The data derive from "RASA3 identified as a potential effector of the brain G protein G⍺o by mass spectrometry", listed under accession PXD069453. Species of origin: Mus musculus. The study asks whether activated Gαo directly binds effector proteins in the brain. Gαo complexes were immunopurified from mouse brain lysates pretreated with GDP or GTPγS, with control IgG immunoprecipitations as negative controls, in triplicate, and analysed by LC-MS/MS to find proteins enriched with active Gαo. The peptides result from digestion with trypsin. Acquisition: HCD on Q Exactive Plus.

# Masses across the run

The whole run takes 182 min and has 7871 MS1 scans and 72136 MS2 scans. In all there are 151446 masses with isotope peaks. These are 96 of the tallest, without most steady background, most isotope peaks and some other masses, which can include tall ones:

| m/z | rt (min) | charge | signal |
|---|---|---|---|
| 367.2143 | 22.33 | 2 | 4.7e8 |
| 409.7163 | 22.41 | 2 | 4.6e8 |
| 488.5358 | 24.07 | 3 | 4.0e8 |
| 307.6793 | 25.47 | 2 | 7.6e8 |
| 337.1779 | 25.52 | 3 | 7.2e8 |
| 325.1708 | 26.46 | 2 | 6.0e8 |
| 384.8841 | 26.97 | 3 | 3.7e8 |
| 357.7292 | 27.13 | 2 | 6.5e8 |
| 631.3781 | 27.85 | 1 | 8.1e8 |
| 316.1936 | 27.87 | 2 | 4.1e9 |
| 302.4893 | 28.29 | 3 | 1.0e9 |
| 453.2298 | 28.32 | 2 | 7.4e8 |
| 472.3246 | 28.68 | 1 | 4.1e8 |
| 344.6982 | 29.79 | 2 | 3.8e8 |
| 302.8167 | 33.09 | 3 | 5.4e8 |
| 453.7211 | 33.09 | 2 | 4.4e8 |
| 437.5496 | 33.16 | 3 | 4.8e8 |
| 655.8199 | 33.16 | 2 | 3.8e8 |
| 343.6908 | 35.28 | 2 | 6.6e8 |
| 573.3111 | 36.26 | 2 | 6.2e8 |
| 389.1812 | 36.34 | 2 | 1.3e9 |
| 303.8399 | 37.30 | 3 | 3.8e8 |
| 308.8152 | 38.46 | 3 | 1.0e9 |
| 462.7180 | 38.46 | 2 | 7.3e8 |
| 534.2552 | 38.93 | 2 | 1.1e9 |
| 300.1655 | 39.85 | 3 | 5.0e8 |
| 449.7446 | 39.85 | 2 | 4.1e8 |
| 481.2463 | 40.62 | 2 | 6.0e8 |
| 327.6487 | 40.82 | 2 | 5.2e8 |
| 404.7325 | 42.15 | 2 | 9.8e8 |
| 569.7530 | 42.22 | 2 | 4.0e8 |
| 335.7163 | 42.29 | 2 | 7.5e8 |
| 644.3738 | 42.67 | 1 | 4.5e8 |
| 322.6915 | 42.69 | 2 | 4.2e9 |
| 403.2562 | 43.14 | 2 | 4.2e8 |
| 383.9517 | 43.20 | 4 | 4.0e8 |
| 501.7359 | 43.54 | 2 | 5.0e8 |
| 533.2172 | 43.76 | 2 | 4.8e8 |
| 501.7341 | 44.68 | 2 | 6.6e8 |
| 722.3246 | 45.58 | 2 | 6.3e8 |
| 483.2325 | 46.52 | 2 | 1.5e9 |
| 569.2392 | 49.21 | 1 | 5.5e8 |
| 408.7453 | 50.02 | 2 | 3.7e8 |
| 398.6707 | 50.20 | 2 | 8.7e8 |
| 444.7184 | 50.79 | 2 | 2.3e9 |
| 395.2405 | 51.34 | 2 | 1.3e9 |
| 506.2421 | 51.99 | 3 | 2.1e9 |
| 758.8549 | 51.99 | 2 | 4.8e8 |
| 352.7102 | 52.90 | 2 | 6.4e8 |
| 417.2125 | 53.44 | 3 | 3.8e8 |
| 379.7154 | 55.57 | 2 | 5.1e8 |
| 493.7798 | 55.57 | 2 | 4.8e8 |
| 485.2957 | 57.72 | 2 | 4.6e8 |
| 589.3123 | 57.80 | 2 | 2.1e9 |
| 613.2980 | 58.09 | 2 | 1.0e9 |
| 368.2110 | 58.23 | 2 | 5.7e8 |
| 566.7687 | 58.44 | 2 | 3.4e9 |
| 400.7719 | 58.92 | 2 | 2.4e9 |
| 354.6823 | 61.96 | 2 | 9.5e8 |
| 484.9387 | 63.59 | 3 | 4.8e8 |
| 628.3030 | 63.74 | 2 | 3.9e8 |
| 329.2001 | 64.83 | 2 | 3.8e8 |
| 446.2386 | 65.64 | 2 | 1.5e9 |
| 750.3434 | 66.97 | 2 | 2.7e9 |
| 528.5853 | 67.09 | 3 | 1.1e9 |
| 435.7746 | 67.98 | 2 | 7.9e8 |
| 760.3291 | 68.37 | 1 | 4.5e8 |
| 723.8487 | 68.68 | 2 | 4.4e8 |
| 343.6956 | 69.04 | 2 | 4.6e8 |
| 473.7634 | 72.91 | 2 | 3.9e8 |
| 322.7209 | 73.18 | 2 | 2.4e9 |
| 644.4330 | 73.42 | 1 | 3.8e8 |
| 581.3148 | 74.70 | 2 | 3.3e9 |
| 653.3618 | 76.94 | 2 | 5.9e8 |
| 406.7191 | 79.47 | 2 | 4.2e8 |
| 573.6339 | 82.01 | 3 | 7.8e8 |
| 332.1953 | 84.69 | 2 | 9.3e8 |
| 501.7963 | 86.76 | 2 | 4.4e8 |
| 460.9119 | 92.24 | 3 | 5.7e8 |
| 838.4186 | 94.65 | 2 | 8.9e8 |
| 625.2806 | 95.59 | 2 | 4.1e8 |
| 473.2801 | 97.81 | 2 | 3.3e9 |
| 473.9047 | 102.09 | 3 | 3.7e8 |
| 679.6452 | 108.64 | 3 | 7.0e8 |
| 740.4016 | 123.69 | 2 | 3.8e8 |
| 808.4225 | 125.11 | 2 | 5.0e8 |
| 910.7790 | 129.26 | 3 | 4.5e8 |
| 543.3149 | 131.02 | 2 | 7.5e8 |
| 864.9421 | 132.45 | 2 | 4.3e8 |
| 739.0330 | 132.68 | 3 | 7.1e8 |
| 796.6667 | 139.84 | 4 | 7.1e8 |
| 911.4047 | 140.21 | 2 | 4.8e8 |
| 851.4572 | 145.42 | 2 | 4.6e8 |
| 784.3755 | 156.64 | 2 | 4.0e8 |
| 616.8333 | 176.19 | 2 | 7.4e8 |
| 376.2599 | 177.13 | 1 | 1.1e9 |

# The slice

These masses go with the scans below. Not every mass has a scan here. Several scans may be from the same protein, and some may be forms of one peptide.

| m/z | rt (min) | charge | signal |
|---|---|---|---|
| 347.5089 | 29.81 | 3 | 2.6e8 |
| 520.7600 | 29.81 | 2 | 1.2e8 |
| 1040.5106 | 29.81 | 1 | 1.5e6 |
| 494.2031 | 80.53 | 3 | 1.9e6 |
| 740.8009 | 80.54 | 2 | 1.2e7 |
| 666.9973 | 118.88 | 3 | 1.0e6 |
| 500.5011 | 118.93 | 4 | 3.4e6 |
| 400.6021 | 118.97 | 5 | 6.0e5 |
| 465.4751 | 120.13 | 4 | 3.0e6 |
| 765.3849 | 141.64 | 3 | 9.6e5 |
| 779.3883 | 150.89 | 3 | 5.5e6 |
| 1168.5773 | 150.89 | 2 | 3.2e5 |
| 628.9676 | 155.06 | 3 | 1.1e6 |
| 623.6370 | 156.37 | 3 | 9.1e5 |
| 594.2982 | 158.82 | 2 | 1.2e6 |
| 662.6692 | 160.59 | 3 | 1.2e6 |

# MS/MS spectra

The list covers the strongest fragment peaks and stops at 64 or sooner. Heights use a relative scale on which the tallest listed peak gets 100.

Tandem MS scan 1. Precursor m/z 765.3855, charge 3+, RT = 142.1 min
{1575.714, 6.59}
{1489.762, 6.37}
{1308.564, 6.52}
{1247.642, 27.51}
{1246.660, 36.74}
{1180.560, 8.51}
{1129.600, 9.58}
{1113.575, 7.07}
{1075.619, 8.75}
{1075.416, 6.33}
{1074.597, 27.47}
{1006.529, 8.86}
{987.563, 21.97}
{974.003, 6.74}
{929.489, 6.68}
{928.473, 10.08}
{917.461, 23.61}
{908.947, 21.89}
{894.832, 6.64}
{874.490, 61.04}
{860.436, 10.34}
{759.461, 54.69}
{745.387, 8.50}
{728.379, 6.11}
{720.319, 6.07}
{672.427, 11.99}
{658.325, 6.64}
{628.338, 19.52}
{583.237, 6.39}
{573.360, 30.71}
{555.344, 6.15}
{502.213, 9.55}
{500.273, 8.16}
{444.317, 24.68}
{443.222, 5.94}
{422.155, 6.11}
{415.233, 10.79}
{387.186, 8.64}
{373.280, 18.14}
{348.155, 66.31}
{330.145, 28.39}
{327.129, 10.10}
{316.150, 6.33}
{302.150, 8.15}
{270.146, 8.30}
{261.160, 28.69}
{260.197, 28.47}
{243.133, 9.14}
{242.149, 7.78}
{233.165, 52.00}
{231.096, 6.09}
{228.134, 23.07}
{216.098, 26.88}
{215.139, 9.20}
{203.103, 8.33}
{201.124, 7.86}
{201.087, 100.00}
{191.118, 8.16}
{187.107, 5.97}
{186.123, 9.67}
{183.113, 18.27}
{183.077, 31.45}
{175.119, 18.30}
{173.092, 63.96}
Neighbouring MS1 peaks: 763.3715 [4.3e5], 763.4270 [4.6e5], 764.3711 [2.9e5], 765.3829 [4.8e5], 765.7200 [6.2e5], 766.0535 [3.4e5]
Peak assignments: 173.092 -> a2 | 183.077 -> b2-H2O | 183.113 -> internal-SL-H2O | 186.123 -> internal-KG | 187.107 -> internal-SV | 201.087 -> b2 | 201.124 -> internal-SL | 203.103 -> internal-TE-CO | 216.098 -> internal-NT | 228.134 -> internal-LN | 231.096 -> internal-TE | 233.165 -> internal-FL-CO | 260.197 -> y2 | 261.160 -> internal-FL | 316.150 -> internal-DSL | 330.145 -> b3-H2O | 348.155 -> b3 | 373.280 -> y3 | 387.186 -> internal-SVEA | 443.222 -> b4-H2O | 444.317 -> y4 | 555.344 -> y5-H2O | 573.360 -> y5 | 658.325 -> b6-H2O | 672.427 -> y6 | 745.387 -> y14++ | 759.461 -> y7 | 860.436 -> y16++ | 874.490 -> y8 | 908.947 -> y17-NH3++ | 917.461 -> y17++ | 974.003 -> y18++ | 987.563 -> y9 | 1074.597 -> y10 | 1246.660 -> y12 | 1489.762 -> y14
Best hit: EAFLNTEDKGDSLDSVEALIK
Conf.: 0.99
Protein: Spectrin alpha chain, non-erythrocytic 1 (Sptan1, P16546)

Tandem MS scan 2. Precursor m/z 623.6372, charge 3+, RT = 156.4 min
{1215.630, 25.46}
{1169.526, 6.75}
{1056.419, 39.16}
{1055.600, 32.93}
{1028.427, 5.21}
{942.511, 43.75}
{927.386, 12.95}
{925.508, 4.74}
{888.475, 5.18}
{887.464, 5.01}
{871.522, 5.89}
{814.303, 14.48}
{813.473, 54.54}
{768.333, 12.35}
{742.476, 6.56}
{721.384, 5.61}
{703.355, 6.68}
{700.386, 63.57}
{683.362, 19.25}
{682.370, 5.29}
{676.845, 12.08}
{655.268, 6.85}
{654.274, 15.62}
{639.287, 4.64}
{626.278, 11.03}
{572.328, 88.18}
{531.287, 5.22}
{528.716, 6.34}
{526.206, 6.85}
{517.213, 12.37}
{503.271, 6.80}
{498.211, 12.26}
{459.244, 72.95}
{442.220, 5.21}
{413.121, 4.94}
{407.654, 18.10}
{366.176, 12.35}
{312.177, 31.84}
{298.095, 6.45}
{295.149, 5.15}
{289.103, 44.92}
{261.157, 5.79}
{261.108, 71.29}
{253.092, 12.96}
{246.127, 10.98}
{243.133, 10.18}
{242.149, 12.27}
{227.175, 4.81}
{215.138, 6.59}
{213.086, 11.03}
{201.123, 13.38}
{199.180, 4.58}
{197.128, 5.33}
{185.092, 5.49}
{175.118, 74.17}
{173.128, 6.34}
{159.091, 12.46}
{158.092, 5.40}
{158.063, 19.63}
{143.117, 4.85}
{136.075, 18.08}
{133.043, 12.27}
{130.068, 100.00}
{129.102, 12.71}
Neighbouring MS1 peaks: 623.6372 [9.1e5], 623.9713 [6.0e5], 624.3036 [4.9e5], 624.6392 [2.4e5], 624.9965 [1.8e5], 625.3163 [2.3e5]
Peak assignments: 130.068 -> a1 | 133.043 -> immonium C(cam) | 158.063 -> b1 | 158.092 -> y1-NH3 | 175.118 -> y1 | 215.138 -> internal-LE-CO | 242.149 -> internal-LQ | 243.133 -> internal-LE | 253.092 -> internal-DH | 261.108 -> a2 | 261.157 -> internal-LF | 289.103 -> b2 | 295.149 -> y2-NH3 | 298.095 -> internal-HC[+57.0215] | 312.177 -> y2 | 366.176 -> internal-LDH | 407.654 -> b6++ | 413.121 -> internal-DHC[+57.0215] | 442.220 -> y3-NH3 | 459.244 -> y3 | 517.213 -> b4 | 526.206 -> internal-LDHC[+57.0215] | 528.716 -> b8++ | 572.328 -> y4 | 626.278 -> a5 | 654.274 -> b5 | 676.845 -> y10++ | 683.362 -> y5-NH3 | 700.386 -> y5 | 813.473 -> y6 | 814.303 -> b6 | 927.386 -> b7 | 942.511 -> y7 | 1028.427 -> a8 | 1055.600 -> y8 | 1056.419 -> b8 | 1215.630 -> y9
Best hit: [+26.0157]-MMLDHC[+57.0215]LELQLFHR
Conf.: 0.85
Protein: Spectrin alpha chain, non-erythrocytic 1 (Sptan1, P16546)

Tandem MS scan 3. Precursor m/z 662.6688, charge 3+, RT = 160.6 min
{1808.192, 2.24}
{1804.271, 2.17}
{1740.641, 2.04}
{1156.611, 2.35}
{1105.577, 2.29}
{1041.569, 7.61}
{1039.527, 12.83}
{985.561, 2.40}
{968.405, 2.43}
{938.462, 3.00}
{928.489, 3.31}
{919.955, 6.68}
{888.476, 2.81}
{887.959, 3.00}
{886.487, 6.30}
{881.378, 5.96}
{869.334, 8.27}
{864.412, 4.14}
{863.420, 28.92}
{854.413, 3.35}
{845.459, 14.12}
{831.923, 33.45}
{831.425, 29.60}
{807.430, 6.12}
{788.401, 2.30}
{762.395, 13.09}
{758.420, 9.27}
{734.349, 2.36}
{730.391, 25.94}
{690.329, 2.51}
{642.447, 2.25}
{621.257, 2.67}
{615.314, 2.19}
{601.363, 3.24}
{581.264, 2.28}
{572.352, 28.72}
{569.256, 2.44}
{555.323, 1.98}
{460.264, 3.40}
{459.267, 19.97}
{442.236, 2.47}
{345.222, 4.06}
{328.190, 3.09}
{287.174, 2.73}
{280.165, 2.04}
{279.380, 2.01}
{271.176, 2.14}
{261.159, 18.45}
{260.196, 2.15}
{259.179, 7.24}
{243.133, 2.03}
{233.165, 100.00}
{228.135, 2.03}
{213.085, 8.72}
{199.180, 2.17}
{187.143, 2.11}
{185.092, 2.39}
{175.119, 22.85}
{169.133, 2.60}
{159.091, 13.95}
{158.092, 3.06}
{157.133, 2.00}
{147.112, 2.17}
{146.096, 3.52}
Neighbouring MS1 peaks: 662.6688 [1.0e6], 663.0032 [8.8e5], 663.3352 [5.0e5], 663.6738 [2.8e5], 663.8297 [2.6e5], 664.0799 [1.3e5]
Peak assignments: 158.092 -> y1-NH3 | 159.091 -> immonium W | 175.119 -> y1 | 228.135 -> internal-IN | 233.165 -> a2 | 261.159 -> b2 | 271.176 -> y2-NH3 | 345.222 -> y3 | 442.236 -> y4-NH3 | 459.267 -> y4 | 555.323 -> y5-NH3 | 572.352 -> y5 | 730.391 -> y12-CH4SO++ | 758.420 -> y6 | 762.395 -> y12++ | 831.425 -> y14-CH4SO++ | 831.923 -> y14-CH4SO++ iso1 | 845.459 -> y7 | 854.413 -> y14-H2O++ | 863.420 -> y14++ | 887.959 -> y15-CH4SO++ | 919.955 -> y15++ | 1105.577 -> y9 | 1156.611 -> y10-CH4SO
Best hit: FLSDFRDLM[+15.9949]SWINGIR
Conf.: 0.99
Protein: Spectrin alpha chain, non-erythrocytic 1 (Sptan1, P16546)

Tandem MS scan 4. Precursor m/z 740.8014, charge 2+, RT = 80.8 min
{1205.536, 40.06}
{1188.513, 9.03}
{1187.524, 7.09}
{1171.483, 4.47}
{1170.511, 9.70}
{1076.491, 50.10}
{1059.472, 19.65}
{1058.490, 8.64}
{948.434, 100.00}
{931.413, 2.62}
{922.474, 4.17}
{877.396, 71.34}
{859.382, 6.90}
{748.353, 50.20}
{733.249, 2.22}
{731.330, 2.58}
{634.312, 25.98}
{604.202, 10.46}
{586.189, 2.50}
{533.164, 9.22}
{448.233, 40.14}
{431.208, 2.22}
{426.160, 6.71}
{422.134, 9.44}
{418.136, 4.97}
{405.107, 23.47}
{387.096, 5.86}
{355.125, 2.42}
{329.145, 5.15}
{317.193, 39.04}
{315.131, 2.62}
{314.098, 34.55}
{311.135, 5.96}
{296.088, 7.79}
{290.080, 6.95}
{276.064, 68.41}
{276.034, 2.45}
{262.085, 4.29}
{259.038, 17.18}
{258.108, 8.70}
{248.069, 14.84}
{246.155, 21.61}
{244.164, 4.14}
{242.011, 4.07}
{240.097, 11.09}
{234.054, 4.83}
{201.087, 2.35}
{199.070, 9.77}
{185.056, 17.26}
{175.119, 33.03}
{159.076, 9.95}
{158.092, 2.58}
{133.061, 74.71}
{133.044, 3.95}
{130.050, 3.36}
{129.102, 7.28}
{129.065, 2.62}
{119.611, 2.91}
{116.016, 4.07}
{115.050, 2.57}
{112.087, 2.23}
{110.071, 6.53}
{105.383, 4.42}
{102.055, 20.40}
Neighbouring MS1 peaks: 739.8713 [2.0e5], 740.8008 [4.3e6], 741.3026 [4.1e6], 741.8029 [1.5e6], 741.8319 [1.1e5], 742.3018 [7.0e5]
Peak assignments: 102.055 -> immonium E | 112.087 -> immonium R-NH3 | 133.044 -> immonium C(cam) | 158.092 -> y1-NH3 | 175.119 -> y1 | 201.087 -> internal-AE | 240.097 -> internal-EQ-H2O | 246.155 -> y2 | 248.069 -> a2 | 258.108 -> internal-EQ | 262.085 -> internal-C[+57.0215]E-CO | 276.064 -> b2 | 290.080 -> internal-C[+57.0215]E | 311.135 -> internal-EQA-H2O | 315.131 -> internal-AEN | 317.193 -> y3 | 329.145 -> internal-EQA | 387.096 -> b3-H2O | 405.107 -> b3 | 418.136 -> internal-C[+57.0215]EQ | 431.208 -> y4-NH3 | 448.233 -> y4 | 533.164 -> b4 | 586.189 -> b5-H2O | 604.202 -> b5 | 634.312 -> y5 | 731.330 -> y6-NH3 | 733.249 -> b6 | 748.353 -> y6 | 859.382 -> y7-H2O | 877.396 -> y7 | 931.413 -> y8-NH3 | 948.434 -> y8 | 1058.490 -> y9-H2O | 1059.472 -> y9-NH3 | 1076.491 -> y9 | 1187.524 -> y10-H2O | 1188.513 -> y10-NH3 | 1205.536 -> y10
Best hit: DC[+57.0215]EQAENWMAAR
Conf.: 0.99
Protein: Spectrin alpha chain, non-erythrocytic 1 (Sptan1, P16546)

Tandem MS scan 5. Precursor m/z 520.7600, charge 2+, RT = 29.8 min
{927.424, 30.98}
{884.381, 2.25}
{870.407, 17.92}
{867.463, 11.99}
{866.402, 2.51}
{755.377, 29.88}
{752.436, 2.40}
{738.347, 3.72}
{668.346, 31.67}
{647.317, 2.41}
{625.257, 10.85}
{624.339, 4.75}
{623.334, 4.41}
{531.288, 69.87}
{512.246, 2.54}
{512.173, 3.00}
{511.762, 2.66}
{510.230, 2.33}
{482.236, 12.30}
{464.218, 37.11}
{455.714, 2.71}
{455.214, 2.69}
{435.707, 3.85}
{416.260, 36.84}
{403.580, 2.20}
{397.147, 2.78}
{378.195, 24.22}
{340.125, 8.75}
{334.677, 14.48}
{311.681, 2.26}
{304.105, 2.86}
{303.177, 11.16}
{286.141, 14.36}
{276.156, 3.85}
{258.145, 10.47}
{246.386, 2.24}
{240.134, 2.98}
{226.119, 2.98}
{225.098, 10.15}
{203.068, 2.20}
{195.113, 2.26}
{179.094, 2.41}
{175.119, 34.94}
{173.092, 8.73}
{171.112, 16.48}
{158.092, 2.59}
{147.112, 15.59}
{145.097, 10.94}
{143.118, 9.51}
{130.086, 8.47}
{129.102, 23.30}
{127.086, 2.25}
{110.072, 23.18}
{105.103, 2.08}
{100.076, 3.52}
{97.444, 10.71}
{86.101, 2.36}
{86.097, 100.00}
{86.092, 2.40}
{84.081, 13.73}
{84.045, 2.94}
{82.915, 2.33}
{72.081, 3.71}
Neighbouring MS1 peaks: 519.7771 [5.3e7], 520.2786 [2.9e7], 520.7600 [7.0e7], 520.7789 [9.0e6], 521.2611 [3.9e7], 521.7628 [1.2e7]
Peak assignments: 84.045 -> immonium Q-NH3 | 86.097 -> immonium L/I | 110.072 -> immonium H | 143.118 -> a2 | 158.092 -> y1-NH3 | 171.112 -> b2 | 175.119 -> y1 | 225.098 -> internal-SH | 258.145 -> a3 | 286.141 -> b3 | 303.177 -> y2 | 334.677 -> y5++ | 340.125 -> internal-DSH | 378.195 -> y6++ | 397.147 -> internal-GDSH | 416.260 -> y3 | 435.707 -> y7++ | 455.214 -> y8-H2O++ | 455.714 -> y8-H2O++ iso1 | 464.218 -> y8++ | 482.236 -> a5 | 510.230 -> b5 | 512.246 -> p-NH3++ | 531.288 -> y4 | 625.257 -> b6 | 668.346 -> y5 | 738.347 -> b7 | 755.377 -> y6 | 866.402 -> b8 | 870.407 -> y7 | 927.424 -> y8
Best hit: LGDSHDLQR
Conf.: 0.99
Protein: Spectrin alpha chain, non-erythrocytic 1 (Sptan1, P16546)

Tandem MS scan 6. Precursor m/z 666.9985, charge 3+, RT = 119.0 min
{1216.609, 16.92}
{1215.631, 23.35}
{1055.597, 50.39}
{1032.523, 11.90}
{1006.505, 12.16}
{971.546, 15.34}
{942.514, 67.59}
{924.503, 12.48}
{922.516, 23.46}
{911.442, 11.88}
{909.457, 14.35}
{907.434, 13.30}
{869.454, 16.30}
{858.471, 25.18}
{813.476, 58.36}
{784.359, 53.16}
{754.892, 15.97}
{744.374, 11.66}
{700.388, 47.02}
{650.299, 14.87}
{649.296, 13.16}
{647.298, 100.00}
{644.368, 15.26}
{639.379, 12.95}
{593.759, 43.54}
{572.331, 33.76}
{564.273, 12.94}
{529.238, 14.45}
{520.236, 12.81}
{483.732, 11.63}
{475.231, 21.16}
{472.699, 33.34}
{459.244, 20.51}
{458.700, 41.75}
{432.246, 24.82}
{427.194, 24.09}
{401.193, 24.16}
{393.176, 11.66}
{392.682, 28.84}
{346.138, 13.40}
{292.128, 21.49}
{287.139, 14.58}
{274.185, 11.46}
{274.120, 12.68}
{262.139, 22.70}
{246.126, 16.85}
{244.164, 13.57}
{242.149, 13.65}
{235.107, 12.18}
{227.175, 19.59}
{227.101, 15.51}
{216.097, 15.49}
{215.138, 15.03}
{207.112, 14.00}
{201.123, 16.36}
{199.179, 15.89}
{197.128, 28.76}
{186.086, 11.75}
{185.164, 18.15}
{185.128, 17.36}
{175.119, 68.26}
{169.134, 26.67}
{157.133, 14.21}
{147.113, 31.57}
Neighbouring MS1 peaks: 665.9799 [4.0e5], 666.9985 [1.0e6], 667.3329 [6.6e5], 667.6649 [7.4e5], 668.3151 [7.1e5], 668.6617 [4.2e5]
Compared with scan 2, the neutral mass is about 130.08 Da heavier. Recurring here: scan 2's y1, y3, y4, y5, y6, y7, y8 and y9. Moved by the same mass, divided by the ion's charge: that scan's b4 to 647.298 (b5 here), b5 to 784.359 (b6 here), b6++ to 472.699 (b7++ here), b8++ to 593.759 (b9++ here).
Peak assignments: 175.119 -> y1 | 242.149 -> internal-LQ | 246.126 -> internal-C[+57.0215]L-CO | 274.120 -> internal-C[+57.0215]L | 392.682 -> b6++ | 459.244 -> y3 | 472.699 -> b7++ | 520.236 -> b8-H2O++ | 529.238 -> b8++ | 572.331 -> y4 | 593.759 -> b9++ | 647.298 -> b5 | 650.299 -> b10++ | 700.388 -> y5 | 784.359 -> b6 | 813.476 -> y6 | 924.503 -> y7-H2O | 942.514 -> y7 | 1055.597 -> y8 | 1215.631 -> y9
Best hit: RMMLDHC[+57.0215]LELQLFHR
Conf.: 0.99
Protein: Spectrin alpha chain, non-erythrocytic 1 (Sptan1, P16546)

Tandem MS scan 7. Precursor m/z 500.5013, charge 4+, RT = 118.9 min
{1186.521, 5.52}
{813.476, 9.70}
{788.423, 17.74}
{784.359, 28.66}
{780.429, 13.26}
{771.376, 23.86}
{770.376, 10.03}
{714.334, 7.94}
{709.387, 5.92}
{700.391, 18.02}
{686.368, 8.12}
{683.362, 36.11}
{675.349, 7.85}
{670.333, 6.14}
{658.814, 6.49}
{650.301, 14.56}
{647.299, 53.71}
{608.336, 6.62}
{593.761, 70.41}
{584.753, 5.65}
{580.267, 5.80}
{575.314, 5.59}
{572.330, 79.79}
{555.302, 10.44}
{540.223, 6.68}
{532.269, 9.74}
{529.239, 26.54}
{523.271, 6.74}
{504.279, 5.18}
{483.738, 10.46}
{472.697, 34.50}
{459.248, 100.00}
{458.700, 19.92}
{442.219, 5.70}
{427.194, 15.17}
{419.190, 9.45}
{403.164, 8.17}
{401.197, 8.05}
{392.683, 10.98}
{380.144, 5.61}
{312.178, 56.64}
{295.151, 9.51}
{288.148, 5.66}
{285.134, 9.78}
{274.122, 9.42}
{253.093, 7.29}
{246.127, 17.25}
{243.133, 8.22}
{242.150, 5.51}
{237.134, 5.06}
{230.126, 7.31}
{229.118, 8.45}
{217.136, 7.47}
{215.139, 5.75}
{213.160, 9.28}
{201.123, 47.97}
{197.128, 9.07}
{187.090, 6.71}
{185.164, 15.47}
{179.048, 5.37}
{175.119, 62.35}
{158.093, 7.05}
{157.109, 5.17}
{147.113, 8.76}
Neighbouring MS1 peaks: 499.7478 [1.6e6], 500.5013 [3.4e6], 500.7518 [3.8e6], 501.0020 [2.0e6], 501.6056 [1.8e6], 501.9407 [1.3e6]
Same neutral mass as scan 6, in a different charge state and at about the same time. Shared peaks include that scan's b8++, b9++, b10++, y1, y3, y4, y5 and y6.
Peak assignments: 157.109 -> y1-H2O | 158.093 -> y1-NH3 | 175.119 -> y1 | 201.123 -> internal-LD-CO | 215.139 -> internal-LE-CO | 229.118 -> internal-LD | 230.126 -> y3++ | 242.150 -> internal-LQ | 243.133 -> internal-LE | 246.127 -> internal-C[+57.0215]L-CO | 253.093 -> internal-DH | 274.122 -> internal-C[+57.0215]L | 285.134 -> internal-FH | 288.148 -> b2 | 295.151 -> y2-NH3 | 312.178 -> y2 | 392.683 -> b6++ | 403.164 -> internal-C[+57.0215]LE | 419.190 -> b3 | 442.219 -> y3-NH3 | 459.248 -> y3 | 472.697 -> b7++ | 504.279 -> a4 | 529.239 -> b8++ | 532.269 -> b4 | 540.223 -> internal-HC[+57.0215]LE | 555.302 -> y4-NH3 | 572.330 -> y4 | 584.753 -> b9-H2O++ | 593.761 -> b9++ | 647.299 -> b5 | 650.301 -> b10++ | 683.362 -> y5-NH3 | 700.391 -> y5 | 714.334 -> b11++ | 784.359 -> b6 | 813.476 -> y6 | 1186.521 -> b9
Best hit: RMMLDHC[+57.0215]LELQLFHR
Conf.: 0.99
Protein: Spectrin alpha chain, non-erythrocytic 1 (Sptan1, P16546)

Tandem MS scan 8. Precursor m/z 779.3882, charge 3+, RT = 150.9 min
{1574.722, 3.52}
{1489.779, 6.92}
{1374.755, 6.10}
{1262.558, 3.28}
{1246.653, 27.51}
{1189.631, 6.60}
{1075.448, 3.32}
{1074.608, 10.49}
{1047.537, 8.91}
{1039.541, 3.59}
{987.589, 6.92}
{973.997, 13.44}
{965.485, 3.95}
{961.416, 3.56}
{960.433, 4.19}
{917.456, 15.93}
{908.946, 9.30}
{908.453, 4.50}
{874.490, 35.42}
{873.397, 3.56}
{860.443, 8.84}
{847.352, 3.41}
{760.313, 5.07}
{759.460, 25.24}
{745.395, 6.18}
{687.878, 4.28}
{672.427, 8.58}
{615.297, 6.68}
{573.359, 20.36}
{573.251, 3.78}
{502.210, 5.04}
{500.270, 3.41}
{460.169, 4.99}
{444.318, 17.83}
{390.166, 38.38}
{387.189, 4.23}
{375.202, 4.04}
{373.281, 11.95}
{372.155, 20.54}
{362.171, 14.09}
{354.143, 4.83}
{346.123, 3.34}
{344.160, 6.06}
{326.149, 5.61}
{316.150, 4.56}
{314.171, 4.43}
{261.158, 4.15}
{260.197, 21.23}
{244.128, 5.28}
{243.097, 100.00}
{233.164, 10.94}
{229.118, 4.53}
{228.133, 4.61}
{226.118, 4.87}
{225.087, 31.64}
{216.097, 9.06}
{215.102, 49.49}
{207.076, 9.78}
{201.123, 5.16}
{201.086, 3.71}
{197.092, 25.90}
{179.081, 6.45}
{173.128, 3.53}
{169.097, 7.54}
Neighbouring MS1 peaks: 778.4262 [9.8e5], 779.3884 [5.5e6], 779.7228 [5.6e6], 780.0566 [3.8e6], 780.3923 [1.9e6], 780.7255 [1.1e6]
Relative to scan 1, this peptide measures about 42.01 Da heavier. The peaks in common include scan 1's y8, y10, y12, y14, y14++, y16++, y17++ and y18++. Moved by the same mass: scan 1's b2 to 243.097, b3 to 390.166.
Peak assignments: 173.128 -> internal-SL-CO | 201.086 -> internal-EA | 201.123 -> internal-SL | 215.102 -> a2 | 216.097 -> internal-NT | 225.087 -> b2-H2O | 228.133 -> internal-LN | 229.118 -> internal-LD | 233.164 -> internal-FL-CO | 243.097 -> b2 | 244.128 -> internal-DK | 260.197 -> y2 | 261.158 -> internal-FL | 314.171 -> internal-EAL | 316.150 -> internal-DSL | 346.123 -> internal-TED | 362.171 -> a3 | 372.155 -> b3-H2O | 373.281 -> y3 | 375.202 -> internal-FLN | 387.189 -> internal-SVEA | 390.166 -> b3 | 444.318 -> y4 | 460.169 -> internal-NTED | 573.359 -> y5 | 672.427 -> y6 | 687.878 -> y13++ | 745.395 -> y14++ | 759.460 -> y7 | 860.443 -> y16++ | 873.397 -> b16-H2O++ | 874.490 -> y8 | 908.453 -> y17-H2O++ | 908.946 -> y17-NH3++ | 917.456 -> y17++ | 965.485 -> y18-NH3++ | 973.997 -> y18++ | 1047.537 -> y19++ | 1074.608 -> y10 | 1189.631 -> y11 | 1246.653 -> y12 | 1262.558 -> b11 | 1374.755 -> y13 | 1489.779 -> y14
Best hit: [+42.0106]-EAFLNTEDKGDSLDSVEALIK
Conf.: 0.85
Protein: Spectrin alpha chain, non-erythrocytic 1 (Sptan1, P16546)

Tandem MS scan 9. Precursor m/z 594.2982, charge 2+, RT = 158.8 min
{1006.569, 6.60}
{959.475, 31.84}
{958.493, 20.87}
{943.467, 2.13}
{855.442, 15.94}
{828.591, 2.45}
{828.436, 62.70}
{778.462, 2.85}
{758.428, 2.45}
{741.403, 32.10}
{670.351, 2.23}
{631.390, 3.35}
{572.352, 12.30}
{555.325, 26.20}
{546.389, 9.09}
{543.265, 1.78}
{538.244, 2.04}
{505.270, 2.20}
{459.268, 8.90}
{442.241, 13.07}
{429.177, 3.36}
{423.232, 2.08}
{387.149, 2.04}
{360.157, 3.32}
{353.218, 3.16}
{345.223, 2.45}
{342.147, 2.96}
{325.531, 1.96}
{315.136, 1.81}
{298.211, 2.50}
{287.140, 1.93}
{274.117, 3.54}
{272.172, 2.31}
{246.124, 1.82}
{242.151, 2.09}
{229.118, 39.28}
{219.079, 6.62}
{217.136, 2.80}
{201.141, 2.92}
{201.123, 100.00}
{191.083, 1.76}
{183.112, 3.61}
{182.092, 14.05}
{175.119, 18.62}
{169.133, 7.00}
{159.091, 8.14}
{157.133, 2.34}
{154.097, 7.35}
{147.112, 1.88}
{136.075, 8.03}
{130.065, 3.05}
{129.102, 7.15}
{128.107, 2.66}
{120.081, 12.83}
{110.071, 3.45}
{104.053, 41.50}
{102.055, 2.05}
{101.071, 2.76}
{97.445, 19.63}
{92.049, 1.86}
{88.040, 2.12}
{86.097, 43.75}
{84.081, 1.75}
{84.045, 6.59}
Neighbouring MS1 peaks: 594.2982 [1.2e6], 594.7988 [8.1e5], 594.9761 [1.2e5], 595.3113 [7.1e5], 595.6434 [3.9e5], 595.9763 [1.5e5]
Peak assignments: none made
Best hit: not identified

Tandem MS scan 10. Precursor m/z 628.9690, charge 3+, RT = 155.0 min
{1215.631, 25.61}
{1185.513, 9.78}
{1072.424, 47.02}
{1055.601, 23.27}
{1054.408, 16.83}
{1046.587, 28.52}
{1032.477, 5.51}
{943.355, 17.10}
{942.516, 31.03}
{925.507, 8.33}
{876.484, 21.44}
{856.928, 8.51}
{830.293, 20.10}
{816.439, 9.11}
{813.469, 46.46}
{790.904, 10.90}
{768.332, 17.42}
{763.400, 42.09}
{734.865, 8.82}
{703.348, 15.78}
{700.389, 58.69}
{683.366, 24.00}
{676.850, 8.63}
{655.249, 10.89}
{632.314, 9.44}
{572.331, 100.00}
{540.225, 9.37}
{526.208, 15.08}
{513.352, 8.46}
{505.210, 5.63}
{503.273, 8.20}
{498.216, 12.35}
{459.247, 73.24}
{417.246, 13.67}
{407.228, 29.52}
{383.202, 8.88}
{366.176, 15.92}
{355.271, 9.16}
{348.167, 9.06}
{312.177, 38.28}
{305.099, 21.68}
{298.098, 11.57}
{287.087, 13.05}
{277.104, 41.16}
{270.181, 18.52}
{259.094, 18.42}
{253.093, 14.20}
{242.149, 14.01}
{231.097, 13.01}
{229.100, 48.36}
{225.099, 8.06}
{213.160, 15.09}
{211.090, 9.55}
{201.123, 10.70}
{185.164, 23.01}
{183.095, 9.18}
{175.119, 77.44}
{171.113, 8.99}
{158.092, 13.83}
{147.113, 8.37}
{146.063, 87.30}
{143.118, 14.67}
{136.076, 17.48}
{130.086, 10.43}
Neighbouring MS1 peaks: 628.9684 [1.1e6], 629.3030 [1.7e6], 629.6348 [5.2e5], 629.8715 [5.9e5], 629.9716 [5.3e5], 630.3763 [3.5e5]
Compared with scan 2, this peptide measures about 16.00 Da heavier. Recurring here: that scan's y3, y4, y5, y6, y7, y8, y9 and y10++. Moved by the same mass: that scan's b2 to 305.099, b6 to 830.293, b8 to 1072.424.
Peak assignments: 146.063 -> a1 | 158.092 -> y1-NH3 | 175.119 -> y1 | 225.099 -> internal-DH-CO | 242.149 -> internal-LQ | 253.093 -> internal-DH | 277.104 -> a2 | 287.087 -> b2-H2O | 298.098 -> internal-HC[+57.0215] | 305.099 -> b2 | 312.177 -> y2 | 366.176 -> internal-LDH | 459.247 -> y3 | 526.208 -> internal-LDHC[+57.0215] | 540.225 -> internal-HC[+57.0215]LE | 572.331 -> y4 | 676.850 -> y10++ | 683.366 -> y5-NH3 | 700.389 -> y5 | 790.904 -> y12++ | 813.469 -> y6 | 830.293 -> b6 | 942.516 -> y7 | 1054.408 -> b8-H2O | 1055.601 -> y8 | 1072.424 -> b8 | 1185.513 -> b9 | 1215.631 -> y9
Best hit: [+42.0106]-MMLDHC[+57.0215]LELQLFHR
Conf.: 0.75
Protein: Spectrin alpha chain, non-erythrocytic 1 (Sptan1, P16546), if the peptide is right

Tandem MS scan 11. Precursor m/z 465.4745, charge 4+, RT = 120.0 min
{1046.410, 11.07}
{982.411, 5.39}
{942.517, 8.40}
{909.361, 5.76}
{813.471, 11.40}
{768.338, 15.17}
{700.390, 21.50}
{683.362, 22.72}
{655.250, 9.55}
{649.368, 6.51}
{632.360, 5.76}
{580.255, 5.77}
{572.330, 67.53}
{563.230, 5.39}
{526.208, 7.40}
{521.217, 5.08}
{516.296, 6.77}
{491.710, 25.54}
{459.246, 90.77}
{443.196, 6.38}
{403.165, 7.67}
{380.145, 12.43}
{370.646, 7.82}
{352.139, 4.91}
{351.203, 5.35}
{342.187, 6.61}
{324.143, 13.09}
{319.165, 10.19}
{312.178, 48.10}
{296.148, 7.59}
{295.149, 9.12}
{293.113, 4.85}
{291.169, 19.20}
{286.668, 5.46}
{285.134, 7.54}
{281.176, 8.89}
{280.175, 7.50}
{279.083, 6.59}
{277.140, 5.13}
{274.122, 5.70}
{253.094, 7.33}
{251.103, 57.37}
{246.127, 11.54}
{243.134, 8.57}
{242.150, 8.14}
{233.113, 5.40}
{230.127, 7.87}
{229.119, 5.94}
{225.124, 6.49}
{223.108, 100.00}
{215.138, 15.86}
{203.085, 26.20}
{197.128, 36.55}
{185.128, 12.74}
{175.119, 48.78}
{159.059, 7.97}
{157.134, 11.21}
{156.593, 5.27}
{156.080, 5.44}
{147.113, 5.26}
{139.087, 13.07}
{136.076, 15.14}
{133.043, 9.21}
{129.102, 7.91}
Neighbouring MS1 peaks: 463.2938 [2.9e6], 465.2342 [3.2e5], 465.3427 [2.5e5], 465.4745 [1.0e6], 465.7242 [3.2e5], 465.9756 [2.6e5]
Relative to scan 2, the neutral mass is about 10.02 Da lighter. Shared peaks include scan 2's y1, y2, y3, y4, y5, y6 and y7. Shifted by that mass: that scan's b2 to 279.083, b8 to 1046.410.
Peak assignments: 133.043 -> immonium C(cam) | 156.593 -> y2++ | 175.119 -> y1 | 230.127 -> y3++ | 279.083 -> b2 | 286.668 -> y4++ | 295.149 -> y2-NH3 | 312.178 -> y2 | 342.187 -> y5-NH3++ | 403.165 -> internal-C[+57.0215]LE | 443.196 -> b4-CH4SO | 459.246 -> y3 | 526.208 -> internal-LDHC[+57.0215] | 572.330 -> y4 | 580.255 -> b9++ | 683.362 -> y5-NH3 | 700.390 -> y5 | 813.471 -> y6 | 942.517 -> y7 | 982.411 -> b8-CH4SO | 1046.410 -> b8
Best hit: M[+15.9949]MLDHC[+57.0215]LELQLFHR
Conf.: 0.55
Alternative assignments: MM[+15.9949]LDHC[+57.0215]LELQLFHR (prob. 0.40)
Protein: Spectrin alpha chain, non-erythrocytic 1 (Sptan1, P16546)

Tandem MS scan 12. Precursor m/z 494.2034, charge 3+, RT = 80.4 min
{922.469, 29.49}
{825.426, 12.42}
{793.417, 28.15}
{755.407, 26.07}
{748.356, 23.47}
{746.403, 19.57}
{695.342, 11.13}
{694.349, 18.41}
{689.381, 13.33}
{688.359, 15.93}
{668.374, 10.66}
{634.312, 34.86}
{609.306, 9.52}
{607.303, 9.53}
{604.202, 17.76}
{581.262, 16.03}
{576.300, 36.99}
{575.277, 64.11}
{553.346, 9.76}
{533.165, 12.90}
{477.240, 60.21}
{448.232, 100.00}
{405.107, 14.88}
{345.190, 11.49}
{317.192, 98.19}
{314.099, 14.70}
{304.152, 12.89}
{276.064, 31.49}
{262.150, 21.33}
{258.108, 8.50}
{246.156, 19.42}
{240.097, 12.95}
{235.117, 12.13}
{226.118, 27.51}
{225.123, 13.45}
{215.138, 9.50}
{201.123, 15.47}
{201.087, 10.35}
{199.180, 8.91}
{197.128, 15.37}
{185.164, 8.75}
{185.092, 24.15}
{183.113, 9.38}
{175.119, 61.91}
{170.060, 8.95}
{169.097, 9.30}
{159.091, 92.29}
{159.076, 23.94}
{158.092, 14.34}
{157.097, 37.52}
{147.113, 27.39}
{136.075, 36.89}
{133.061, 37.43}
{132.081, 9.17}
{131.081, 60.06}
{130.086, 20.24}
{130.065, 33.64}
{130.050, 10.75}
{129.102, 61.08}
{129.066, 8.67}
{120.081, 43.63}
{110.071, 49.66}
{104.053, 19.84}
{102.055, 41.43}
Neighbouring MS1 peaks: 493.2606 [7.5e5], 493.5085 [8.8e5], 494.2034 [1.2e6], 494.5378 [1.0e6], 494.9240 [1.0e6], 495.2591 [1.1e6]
Same neutral mass as scan 4, at another charge and at about the same time. Recurring here: that scan's b4, b5, y1, y2, y3, y4, y5 and y6.
Peak assignments: 102.055 -> immonium E | 104.053 -> immonium M | 158.092 -> y1-NH3 | 159.091 -> immonium W | 175.119 -> y1 | 246.156 -> y2 | 276.064 -> b2 | 317.192 -> y3 | 405.107 -> b3 | 448.232 -> y4 | 533.165 -> b4 | 604.202 -> b5 | 634.312 -> y5 | 748.356 -> y6
Best hit: DC[+57.0215]EQAENWMAAR
Conf.: 0.99
Protein: Spectrin alpha chain, non-erythrocytic 1 (Sptan1, P16546)

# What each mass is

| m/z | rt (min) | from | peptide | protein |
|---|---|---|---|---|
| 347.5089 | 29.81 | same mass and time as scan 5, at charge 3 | LGDSHDLQR | Sptan1 |
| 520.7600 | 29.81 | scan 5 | LGDSHDLQR | Sptan1 |
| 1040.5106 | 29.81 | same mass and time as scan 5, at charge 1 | LGDSHDLQR | Sptan1 |
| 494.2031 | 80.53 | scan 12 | DC[+57.0215]EQAENWMAAR | Sptan1 |
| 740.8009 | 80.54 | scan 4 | DC[+57.0215]EQAENWMAAR | Sptan1 |
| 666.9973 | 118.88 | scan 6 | RMMLDHC[+57.0215]LELQLFHR | Sptan1 |
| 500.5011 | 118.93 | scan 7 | RMMLDHC[+57.0215]LELQLFHR | Sptan1 |
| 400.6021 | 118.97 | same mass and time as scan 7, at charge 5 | RMMLDHC[+57.0215]LELQLFHR | Sptan1 |
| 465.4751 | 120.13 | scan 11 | M[+15.9949]MLDHC[+57.0215]LELQLFHR (site uncertain) | Sptan1 |
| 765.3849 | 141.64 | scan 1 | EAFLNTEDKGDSLDSVEALIK | Sptan1 |
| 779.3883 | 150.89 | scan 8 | [+42.0106]-EAFLNTEDKGDSLDSVEALIK | Sptan1 |
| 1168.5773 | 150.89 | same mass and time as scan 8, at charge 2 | [+42.0106]-EAFLNTEDKGDSLDSVEALIK | Sptan1 |
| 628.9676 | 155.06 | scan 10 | [+42.0106]-MMLDHC[+57.0215]LELQLFHR (uncertain) | Sptan1, if the peptide is right |
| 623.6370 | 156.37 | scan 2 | [+26.0157]-MMLDHC[+57.0215]LELQLFHR | Sptan1 |
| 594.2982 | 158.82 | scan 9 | unlabelled | - |
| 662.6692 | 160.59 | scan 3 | FLSDFRDLM[+15.9949]SWINGIR | Sptan1 |

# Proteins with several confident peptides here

- Scans 1, 2, 3, 4, 5, 6, 7, 8, 11 and 12: 6 peptides of Spectrin alpha chain, non-erythrocytic 1 (Sptan1, P16546). These scans cover residues 1335-1359 and 1438-1485 of its 2472 residues. Scan 10 may belong here too.